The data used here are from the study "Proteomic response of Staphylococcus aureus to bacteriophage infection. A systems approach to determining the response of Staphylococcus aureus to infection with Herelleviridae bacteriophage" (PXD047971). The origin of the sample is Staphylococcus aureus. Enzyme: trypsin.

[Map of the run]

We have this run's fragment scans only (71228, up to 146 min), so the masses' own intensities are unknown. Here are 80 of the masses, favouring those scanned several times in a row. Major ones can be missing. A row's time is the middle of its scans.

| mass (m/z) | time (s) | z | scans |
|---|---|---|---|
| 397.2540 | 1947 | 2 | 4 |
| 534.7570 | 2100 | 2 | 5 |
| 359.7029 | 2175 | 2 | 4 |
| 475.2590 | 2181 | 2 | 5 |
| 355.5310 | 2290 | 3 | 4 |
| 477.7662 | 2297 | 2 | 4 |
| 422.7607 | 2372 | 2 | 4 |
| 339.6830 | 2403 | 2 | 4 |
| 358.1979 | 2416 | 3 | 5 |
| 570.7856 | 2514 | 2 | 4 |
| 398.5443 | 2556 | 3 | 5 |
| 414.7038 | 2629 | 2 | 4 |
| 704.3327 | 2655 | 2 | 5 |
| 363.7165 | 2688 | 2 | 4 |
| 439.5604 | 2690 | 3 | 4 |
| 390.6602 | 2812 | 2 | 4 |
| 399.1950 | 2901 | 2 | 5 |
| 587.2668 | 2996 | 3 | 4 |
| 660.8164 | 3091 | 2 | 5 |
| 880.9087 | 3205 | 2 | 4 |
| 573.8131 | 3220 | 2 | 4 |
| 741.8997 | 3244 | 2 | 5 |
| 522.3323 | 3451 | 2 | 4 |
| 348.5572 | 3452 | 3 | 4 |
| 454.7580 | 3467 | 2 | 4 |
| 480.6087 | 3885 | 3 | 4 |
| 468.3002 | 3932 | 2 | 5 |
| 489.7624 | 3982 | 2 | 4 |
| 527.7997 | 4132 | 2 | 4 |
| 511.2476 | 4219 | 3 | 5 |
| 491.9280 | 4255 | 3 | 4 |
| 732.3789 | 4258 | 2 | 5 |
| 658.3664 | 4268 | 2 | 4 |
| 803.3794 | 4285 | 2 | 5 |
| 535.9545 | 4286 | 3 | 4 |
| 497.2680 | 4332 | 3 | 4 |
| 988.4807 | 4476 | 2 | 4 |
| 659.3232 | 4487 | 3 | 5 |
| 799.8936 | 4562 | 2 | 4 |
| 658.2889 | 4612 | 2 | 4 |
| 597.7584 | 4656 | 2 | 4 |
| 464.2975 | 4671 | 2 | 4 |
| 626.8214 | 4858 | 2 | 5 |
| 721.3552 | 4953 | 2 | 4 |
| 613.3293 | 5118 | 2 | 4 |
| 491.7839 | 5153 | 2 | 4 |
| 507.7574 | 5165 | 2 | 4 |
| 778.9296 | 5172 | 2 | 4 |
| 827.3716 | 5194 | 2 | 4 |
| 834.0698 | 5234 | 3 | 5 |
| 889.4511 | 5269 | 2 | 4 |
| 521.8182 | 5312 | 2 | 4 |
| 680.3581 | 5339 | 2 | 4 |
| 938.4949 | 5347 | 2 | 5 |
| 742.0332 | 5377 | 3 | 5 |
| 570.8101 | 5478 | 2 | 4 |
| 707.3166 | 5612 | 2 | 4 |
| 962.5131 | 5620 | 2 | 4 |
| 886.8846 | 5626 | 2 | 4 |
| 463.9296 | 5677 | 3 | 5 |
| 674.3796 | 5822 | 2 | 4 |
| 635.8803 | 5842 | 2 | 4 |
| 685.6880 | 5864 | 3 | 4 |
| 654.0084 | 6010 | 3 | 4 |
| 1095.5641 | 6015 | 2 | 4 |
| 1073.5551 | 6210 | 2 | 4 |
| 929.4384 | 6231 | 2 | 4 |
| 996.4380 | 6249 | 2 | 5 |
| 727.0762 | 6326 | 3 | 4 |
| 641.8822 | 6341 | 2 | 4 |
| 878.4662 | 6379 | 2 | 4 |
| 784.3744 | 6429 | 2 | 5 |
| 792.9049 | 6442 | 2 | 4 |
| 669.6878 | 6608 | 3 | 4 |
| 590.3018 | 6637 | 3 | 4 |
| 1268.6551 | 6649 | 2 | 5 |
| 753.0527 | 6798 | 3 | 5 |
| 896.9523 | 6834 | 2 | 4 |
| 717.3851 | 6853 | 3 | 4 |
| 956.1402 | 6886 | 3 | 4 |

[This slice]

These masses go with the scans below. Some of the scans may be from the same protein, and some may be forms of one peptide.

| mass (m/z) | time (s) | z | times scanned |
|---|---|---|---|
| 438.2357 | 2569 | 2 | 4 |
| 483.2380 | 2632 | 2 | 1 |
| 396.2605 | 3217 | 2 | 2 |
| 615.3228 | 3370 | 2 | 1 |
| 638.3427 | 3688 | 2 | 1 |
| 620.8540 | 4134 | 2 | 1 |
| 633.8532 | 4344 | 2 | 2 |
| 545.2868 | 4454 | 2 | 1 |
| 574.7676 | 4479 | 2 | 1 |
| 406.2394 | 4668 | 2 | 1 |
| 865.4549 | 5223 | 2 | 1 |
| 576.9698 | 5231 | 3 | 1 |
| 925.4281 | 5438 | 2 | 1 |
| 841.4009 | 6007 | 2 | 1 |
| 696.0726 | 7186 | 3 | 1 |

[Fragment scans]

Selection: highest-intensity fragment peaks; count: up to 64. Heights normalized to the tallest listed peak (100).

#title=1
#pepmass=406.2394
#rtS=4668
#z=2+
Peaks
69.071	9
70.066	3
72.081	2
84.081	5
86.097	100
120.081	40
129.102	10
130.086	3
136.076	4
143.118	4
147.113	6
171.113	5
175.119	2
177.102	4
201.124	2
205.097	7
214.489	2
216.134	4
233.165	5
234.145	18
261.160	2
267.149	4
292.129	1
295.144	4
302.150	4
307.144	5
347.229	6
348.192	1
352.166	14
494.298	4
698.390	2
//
Top hit: GIFIFSK
Confidence: 45%
Other candidates: LFGVTFK - 5%; GIFFISK - 5%
Explained peaks (best match):
86.097 immonium L/I
120.081 immonium F
234.145 y2
129.102 y1-H2O
147.113 y1
84.081 immonium K-NH3
171.113 b2
233.165 int IF-CO
143.118 a2
216.134 y2-H2O
494.298 y4
130.086 y1-NH3
261.160 int IF
348.192 int IFS

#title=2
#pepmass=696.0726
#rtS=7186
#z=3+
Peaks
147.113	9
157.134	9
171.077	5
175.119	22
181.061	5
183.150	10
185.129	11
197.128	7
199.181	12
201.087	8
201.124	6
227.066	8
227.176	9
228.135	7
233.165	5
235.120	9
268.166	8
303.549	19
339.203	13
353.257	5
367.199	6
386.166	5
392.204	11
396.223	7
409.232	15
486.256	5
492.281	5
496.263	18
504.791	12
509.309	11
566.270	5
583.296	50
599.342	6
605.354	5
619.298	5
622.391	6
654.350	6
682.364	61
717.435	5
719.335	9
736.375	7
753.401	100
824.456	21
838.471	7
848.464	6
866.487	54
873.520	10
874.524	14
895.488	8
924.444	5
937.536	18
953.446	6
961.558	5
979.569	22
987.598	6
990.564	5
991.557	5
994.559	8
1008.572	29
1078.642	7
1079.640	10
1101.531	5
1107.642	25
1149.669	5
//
Top hit: IGPLQISDIAVLIAVSSPHR
Confidence: 99%
Explained peaks:
753.401 y7
682.364 y6
866.487 y8
583.296 y5
1008.572 b10
1107.642 b11
175.119 y1
979.569 y9
824.456 b8
937.536 b9
496.263 y4
409.232 y3
339.203 int PLQ
199.181 int LI-CO
392.204 y3-NH3
185.129 int IA
509.309 b5
227.176 int LI
157.134 int IA-CO
235.120 int PH
268.166 b3
736.375 y7-NH3
396.223 int GPLQ
1078.642 y10
201.124 int IS
654.350 int PLQISD
622.391 b6
492.281 b5-NH3
1149.669 y11
961.558 y9-H2O
566.270 y5-NH3
990.564 b10-H2O

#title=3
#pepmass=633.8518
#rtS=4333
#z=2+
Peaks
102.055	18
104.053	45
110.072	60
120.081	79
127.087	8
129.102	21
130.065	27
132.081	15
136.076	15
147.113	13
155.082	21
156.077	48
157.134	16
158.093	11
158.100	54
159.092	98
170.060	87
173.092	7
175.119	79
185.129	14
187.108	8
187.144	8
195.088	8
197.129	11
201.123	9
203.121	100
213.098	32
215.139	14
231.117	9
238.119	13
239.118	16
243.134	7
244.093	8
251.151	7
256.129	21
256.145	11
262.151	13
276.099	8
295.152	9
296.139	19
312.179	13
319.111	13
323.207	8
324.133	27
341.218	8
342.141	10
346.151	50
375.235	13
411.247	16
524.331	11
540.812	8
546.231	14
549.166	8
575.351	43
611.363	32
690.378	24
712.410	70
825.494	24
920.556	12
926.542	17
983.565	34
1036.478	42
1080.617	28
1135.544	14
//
Top hit: WPGTITSIVHR
Confidence: 99%
Explained peaks:
159.092 immonium W
175.119 y1
712.410 y6
110.072 immonium H
983.565 y9
611.363 y5
1080.617 y10
825.494 y7
256.129 int PGT
926.542 y8
411.247 y3
238.119 int PGT-H2O
312.179 y2
524.331 y4
158.093 y1-NH3
256.145 a2
295.152 y2-NH3
540.812 y10++

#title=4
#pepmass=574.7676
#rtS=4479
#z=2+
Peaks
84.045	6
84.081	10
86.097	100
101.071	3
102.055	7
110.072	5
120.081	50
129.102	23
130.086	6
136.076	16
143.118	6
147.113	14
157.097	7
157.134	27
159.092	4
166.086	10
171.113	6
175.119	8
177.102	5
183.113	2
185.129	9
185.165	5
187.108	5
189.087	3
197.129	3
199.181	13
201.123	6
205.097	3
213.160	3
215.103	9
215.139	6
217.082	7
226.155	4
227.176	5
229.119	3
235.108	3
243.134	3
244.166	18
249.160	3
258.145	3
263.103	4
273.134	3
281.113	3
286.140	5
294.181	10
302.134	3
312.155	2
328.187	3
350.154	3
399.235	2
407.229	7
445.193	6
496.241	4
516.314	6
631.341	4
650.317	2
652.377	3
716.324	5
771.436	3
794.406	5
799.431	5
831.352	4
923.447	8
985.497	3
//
Top hit: LGFDGYSDFK
Confidence: 99%
Explained peaks:
86.097 immonium L/I
120.081 immonium F
129.102 y1-H2O
136.076 immonium Y
147.113 y1
294.181 y2
84.081 immonium K-NH3
171.113 b2
143.118 a2
130.086 y1-NH3
177.102 int GF-CO
716.324 y6
496.241 y4
831.352 y7
263.103 int FD
235.108 int FD-CO
350.154 y6-NH3++
205.097 int GF
Looks chimeric with: ILEYDEVLR [z=2] - y1 175.119, b2 227.176, y4 516.314, y5 631.341, y6 794.406, y7 923.447

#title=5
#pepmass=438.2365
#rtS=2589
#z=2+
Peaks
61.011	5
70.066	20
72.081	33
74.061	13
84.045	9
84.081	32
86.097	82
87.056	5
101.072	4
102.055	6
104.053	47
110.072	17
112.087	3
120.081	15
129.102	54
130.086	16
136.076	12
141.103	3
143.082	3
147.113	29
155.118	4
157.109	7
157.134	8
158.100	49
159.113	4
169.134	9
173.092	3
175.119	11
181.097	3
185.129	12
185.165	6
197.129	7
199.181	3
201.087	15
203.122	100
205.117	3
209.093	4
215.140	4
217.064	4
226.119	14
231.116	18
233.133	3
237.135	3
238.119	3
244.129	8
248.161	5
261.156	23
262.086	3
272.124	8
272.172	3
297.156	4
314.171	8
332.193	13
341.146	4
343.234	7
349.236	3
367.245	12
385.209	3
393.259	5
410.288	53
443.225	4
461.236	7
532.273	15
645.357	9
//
Top hit: MVIAEANK
Confidence: 99%
Explained peaks:
203.122 a2
86.097 immonium L/I
129.102 y1-H2O
104.053 immonium M
72.081 immonium V
84.081 immonium K-NH3
147.113 y1
261.156 y2
231.116 b2
130.086 y1-NH3
532.273 y5
201.087 int AE
332.193 y3
185.129 int IA
84.045 immonium E-H2O
645.357 y6
244.129 y2-NH3
272.124 int AEA
314.171 int IAE
157.134 int IA-CO
461.236 y4
102.055 immonium E
87.056 immonium N
443.225 y4-H2O
173.092 int AE-CO
385.209 int IAEA

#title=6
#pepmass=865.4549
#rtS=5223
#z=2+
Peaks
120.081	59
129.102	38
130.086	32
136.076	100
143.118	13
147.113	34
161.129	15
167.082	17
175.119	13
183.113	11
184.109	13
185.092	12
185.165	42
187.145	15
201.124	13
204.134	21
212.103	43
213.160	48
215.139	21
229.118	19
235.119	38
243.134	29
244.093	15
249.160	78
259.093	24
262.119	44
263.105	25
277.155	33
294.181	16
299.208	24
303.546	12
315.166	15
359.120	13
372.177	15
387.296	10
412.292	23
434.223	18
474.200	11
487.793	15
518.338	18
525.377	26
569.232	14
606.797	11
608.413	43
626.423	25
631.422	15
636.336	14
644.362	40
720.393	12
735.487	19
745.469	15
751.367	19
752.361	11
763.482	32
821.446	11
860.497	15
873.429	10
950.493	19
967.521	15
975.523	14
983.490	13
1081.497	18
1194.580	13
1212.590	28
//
Top hit: FNIPHAVETPSELFK picked at isotope +1
Confidence: 75%
Explained peaks:
120.081 immonium F
262.119 b2
129.102 y1-H2O
147.113 y1
277.155 y2-NH3
130.086 y1-NH3
294.181 y2
720.393 y6
821.446 y7

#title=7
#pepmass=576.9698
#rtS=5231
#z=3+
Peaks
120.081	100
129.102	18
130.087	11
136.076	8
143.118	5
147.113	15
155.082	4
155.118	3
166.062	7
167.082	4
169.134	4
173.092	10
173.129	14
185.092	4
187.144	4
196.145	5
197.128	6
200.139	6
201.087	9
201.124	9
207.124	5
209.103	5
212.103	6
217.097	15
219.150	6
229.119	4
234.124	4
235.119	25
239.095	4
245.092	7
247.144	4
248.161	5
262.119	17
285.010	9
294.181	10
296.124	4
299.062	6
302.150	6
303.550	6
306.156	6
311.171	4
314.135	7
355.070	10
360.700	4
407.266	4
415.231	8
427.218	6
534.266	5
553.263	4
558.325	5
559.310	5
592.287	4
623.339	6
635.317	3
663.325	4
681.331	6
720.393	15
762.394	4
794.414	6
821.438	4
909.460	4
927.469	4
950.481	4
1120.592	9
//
Top hit: FNIPHAVETPSELFK
Confidence: 99%
Explained peaks:
120.081 immonium F
235.119 int PH
129.102 y1-H2O
262.119 b2
720.393 y6
147.113 y1
130.087 y1-NH3
294.181 y2
1120.592 y10
201.124 int VE-CO
245.092 b2-NH3
314.135 int PSE
427.218 int VETP
306.156 int PHA
623.339 y5
534.266 int PHAVE
207.124 int PH-CO
209.103 int HA
296.124 int PSE-H2O
229.119 int VE
663.325 b6-NH3
950.481 y8
821.438 y7
592.287 b5-NH3
762.394 b7-NH3
360.700 y6++
407.266 y3
185.092 int PS
234.124 a2
167.082 int PS-H2O
635.317 int PHAVET

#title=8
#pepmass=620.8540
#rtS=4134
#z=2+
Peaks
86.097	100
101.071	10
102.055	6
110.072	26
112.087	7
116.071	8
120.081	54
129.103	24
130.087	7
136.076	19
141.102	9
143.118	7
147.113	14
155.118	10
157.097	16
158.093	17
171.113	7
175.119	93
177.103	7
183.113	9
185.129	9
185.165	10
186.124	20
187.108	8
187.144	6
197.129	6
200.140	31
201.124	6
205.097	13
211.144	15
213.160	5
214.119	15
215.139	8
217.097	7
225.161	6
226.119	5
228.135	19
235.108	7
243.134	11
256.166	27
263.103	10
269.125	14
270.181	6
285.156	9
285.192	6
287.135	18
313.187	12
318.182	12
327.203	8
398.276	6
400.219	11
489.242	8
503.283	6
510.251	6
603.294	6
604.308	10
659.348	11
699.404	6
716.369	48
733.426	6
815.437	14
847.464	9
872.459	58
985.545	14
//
Top hit: VGVIGVGGIAQDR
Confidence: 99%
Explained peaks:
86.097 immonium L/I
175.119 y1
872.459 y9
716.369 y7
256.166 b3
129.103 a2
228.135 int GGI
158.093 y1-NH3
157.097 b2
214.119 int GVG
815.437 y8
985.545 y10
313.187 int IAQ
659.348 y6
185.165 int VI-CO
101.071 immonium Q
185.129 int IA
489.242 y4
327.203 int GVIG
143.118 int IG-CO
171.113 int IG
112.087 immonium R-NH3
270.181 int GVI
213.160 int VI

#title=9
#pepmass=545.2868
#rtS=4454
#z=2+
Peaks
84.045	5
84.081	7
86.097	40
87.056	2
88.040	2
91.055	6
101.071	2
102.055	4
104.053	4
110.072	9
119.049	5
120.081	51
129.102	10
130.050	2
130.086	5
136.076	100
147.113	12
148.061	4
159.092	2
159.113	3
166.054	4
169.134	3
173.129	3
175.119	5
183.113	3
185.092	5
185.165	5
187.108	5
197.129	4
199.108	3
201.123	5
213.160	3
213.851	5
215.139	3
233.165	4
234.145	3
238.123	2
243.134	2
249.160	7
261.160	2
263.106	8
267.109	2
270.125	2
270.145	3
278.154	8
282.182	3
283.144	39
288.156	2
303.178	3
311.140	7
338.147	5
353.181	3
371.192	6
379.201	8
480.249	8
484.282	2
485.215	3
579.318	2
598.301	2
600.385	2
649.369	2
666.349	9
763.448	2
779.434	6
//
Top hit: YFISVTTMK
Confidence: 99%
Explained peaks:
136.076 immonium Y
120.081 immonium F
86.097 immonium L/I
283.144 a2
147.113 y1
129.102 y1-H2O
666.349 y6
379.201 y3
278.154 y2
480.249 y4
84.081 immonium K-NH3
311.140 b2
779.434 y7
201.123 int IS
130.086 y1-NH3
187.108 int SV
233.165 int FI-CO
104.053 immonium M
159.113 int SV-CO
173.129 int IS-CO
270.145 int SVT-H2O
183.113 int IS-H2O
579.318 y5
261.160 int FI
288.156 int SVT

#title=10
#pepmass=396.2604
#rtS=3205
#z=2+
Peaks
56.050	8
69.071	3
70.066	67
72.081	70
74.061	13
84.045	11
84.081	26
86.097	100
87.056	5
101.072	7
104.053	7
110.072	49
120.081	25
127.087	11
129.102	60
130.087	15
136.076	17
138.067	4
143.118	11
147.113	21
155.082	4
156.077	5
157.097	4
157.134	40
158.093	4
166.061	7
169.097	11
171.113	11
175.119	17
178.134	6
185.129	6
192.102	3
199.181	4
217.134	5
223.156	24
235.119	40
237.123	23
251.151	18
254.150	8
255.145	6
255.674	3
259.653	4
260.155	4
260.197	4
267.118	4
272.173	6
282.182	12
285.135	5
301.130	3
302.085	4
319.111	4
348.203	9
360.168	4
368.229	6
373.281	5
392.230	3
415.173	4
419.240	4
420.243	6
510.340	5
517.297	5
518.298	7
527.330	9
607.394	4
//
Top hit: HIPALLK
Confidence: 98%
Explained peaks:
86.097 immonium L/I
70.066 immonium P
129.102 y1-H2O
110.072 immonium H
84.081 immonium K-NH3
223.156 a2
147.113 y1
251.151 b2
130.087 y1-NH3
282.182 int IPA
348.203 b3
373.281 y3
419.240 b4
260.197 y2

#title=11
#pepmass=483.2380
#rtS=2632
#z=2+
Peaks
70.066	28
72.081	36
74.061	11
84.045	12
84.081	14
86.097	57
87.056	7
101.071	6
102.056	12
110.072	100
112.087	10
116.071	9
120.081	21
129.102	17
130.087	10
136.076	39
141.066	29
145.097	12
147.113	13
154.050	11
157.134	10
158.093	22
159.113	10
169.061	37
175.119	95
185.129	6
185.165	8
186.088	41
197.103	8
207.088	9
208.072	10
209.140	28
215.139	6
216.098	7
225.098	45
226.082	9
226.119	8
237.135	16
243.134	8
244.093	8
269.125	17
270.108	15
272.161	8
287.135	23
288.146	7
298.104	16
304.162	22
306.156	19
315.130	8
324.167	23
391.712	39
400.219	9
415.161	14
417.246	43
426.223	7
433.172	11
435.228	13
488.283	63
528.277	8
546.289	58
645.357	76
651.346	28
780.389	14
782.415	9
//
Top hit: ANEYAIER
Confidence: 99%
Explained peaks:
175.119 y1
488.283 y4
86.097 immonium L/I
417.246 y3
186.088 b2
136.076 immonium Y
169.061 b2-NH3
651.346 y5
287.135 a3
158.093 a2
304.162 y2
298.104 b3-NH3
780.389 y6
84.045 immonium E-H2O
102.056 immonium E
112.087 immonium R-NH3
400.219 y3-NH3
315.130 b3
87.056 immonium N

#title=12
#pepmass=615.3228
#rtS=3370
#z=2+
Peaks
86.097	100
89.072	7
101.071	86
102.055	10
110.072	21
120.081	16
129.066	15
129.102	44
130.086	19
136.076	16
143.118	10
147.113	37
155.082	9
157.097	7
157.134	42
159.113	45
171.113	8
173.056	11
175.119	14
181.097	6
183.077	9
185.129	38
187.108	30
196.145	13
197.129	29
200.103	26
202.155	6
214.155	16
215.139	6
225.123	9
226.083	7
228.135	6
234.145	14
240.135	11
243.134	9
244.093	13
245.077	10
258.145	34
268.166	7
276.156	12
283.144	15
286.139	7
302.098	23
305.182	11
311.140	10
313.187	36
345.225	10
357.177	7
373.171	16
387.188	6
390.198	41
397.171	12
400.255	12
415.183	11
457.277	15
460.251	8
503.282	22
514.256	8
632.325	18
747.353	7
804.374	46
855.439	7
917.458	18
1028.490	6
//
Top hit: LAQIGDEINEK
Confidence: 99%
Explained peaks:
86.097 immonium L/I
101.071 immonium Q
804.374 y7
129.102 y1-H2O
157.134 a2
390.198 y3
185.129 b2
147.113 y1
313.187 b3
258.145 y2-H2O
200.103 int AQ
302.098 int GDE
503.282 y4
130.086 y1-NH3
917.458 y8
632.325 y5
373.171 y3-NH3
244.093 int NE
276.156 y2
415.183 int IGDE
173.056 int GD
245.077 int DE
143.118 int IG-CO
102.055 immonium E
225.123 int EI-H2O
243.134 int EI
514.256 y9-H2O++
171.113 int IG
226.083 int NE-H2O
747.353 y6
286.139 int IGD
357.177 int EIN
1028.490 y9-NH3
228.135 int IN
215.139 int EI-CO

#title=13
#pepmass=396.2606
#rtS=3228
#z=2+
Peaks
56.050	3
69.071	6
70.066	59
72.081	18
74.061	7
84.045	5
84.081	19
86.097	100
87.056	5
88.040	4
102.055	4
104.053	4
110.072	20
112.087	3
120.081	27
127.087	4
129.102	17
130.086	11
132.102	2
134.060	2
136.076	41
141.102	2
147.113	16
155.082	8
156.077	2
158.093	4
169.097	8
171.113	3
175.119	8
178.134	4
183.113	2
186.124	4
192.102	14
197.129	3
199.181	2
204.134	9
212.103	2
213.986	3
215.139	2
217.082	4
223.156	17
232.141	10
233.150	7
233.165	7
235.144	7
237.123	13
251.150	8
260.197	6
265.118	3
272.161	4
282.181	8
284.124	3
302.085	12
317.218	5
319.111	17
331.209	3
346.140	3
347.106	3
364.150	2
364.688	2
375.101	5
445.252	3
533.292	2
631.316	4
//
The same precursor as scan 10 and at about the same time. Recurring here: scan 10's b2, y1 and y2.
Top hit: HIPALLK
Confidence: 80%
Explained peaks:
86.097 immonium L/I
70.066 immonium P
110.072 immonium H
84.081 immonium K-NH3
129.102 y1-H2O
223.156 a2
147.113 y1
130.086 y1-NH3
251.150 b2
282.181 int IPA
260.197 y2

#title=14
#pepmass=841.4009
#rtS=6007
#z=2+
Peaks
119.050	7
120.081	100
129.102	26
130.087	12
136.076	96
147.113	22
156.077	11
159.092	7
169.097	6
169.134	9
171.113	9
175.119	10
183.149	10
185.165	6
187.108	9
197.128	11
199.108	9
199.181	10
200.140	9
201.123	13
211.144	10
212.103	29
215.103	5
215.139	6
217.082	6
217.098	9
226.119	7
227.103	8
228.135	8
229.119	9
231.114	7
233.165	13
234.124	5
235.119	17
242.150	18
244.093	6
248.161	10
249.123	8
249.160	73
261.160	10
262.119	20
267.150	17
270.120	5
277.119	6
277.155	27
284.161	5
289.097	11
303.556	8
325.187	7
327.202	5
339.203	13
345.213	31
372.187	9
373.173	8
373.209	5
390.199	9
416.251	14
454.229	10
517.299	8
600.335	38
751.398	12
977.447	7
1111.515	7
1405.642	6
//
Top hit: YIFFDNMSFTAPTK
Confidence: 99%
Explained peaks:
120.081 immonium F
136.076 immonium Y
249.160 a2
345.213 y3
277.155 b2
129.102 y1-H2O
147.113 y1
416.251 y4
233.165 int IF-CO
130.087 y1-NH3
751.398 y7
248.161 y2
261.160 int IF
199.108 int PT
171.113 int PT-CO
517.299 y5
249.123 int FT
1111.515 y10
231.114 int FT-H2O
1405.642 y12
169.097 int AP
327.202 y3-H2O

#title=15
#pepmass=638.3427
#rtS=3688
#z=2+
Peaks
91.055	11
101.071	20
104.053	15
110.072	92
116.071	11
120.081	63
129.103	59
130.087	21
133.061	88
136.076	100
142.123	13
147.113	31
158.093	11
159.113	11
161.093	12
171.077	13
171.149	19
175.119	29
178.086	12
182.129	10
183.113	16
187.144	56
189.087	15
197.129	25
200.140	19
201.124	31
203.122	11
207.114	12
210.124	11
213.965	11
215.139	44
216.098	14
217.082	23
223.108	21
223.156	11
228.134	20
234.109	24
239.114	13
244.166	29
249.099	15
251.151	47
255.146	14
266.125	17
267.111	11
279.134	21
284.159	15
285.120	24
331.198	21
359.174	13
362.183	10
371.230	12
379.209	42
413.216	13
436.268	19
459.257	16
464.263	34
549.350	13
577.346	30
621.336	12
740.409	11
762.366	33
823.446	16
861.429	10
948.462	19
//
Top hit: LTISVSTDGASPK
Confidence: 99%
Explained peaks:
129.103 y1-H2O
187.144 a2
215.139 b2
762.366 y8
147.113 y1
244.166 y2
197.129 b2-H2O
331.198 y3
279.134 y6-NH3++
130.087 y1-NH3
948.462 y10
459.257 y5
216.098 int GAS
861.429 y9

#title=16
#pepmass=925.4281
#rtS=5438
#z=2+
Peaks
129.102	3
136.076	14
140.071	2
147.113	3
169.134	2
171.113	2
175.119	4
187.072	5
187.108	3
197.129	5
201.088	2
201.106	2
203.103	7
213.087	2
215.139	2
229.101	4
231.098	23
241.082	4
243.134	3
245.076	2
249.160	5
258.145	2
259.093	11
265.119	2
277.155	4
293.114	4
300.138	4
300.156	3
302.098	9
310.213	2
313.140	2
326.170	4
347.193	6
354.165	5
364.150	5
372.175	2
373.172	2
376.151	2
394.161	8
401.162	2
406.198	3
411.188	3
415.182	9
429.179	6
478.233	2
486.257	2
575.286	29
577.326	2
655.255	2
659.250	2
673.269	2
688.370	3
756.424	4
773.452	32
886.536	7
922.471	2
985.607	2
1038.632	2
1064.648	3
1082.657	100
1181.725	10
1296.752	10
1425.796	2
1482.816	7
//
Top hit: TEYLEYEAYIPMAEK
Confidence: 99%
Explained peaks:
575.286 y5
231.098 b2
136.076 immonium Y
394.161 b3
203.103 a2
347.193 y3
429.179 int PMAE
364.150 int YEA
300.138 int PMA
688.370 y6
406.198 int EYL
147.113 y1
129.102 y1-H2O
922.471 y8
258.145 y2-H2O
478.233 y4
213.087 b2-H2O
376.151 b3-H2O

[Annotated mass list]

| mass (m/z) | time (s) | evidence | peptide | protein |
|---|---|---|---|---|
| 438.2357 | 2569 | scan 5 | MVIAEANK | tcaA |
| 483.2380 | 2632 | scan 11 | ANEYAIER | moaE |
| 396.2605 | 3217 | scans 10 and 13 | HIPALLK | Oxidoreductase, NAD-binding Rossmann fold family protein (A0A0U1MWA7) |
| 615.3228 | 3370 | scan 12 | LAQIGDEINEK | moaE |
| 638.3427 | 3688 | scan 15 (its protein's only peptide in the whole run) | LTISVSTDGASPK | precorrin-2 dehydrogenase (A0A6G4IS00) (rests on one peptide) |
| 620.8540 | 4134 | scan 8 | VGVIGVGGIAQDR | Oxidoreductase, NAD-binding Rossmann fold family protein (A0A0U1MWA7) |
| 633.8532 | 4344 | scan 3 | WPGTITSIVHR | moaE |
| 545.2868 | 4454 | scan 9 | YFISVTTMK | RpiR family transcriptional regulator (A0A5S9C6Z9) |
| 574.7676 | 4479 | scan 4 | LGFDGYSDFK | RpiR family transcriptional regulator (A0A5S9C6Z9) |
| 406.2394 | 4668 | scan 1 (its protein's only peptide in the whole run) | GIFIFSK (only a guess) | DUF4870 domain-containing protein (A0A7D5G3V1), if the peptide is right (rests on one peptide) |
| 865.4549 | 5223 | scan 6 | FNIPHAVETPSELFK picked at isotope +1 (uncertain) | Oxidoreductase, NAD-binding Rossmann fold family protein (A0A0U1MWA7), if the peptide is right |
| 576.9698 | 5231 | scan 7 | FNIPHAVETPSELFK | Oxidoreductase, NAD-binding Rossmann fold family protein (A0A0U1MWA7) |
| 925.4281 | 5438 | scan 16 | TEYLEYEAYIPMAEK | moaE |
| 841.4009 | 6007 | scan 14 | YIFFDNMSFTAPTK | tcaA |
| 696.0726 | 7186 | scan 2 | IGPLQISDIAVLIAVSSPHR | moaE |

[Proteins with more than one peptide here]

- Scans 2, 3, 11, 12 and 16: 5 peptides of Molybdopterin synthase catalytic subunit (moaE, P65400). These scans cover residues 44-58, 60-101 and 107-114 of its 148 residues.
- Scans 4 and 9: 2 peptides of RpiR family transcriptional regulator (TMSFP482_21970, A0A5S9C6Z9). These scans cover residues 58-67 and 191-199 of its 254 residues.
- Scans 5 and 14: 2 peptides of Membrane-associated protein TcaA (tcaA, Q99RS0). These scans cover residues 167-180 and 202-209 of its 460 residues.
- Scans 7, 8 and 10: 3 peptides of Oxidoreductase, NAD-binding Rossmann fold family protein (BN1321_60025, A0A0U1MWA7). These scans cover residues 6-25 and 50-64 of its 346 residues. Scans 6 and 13 may belong here too.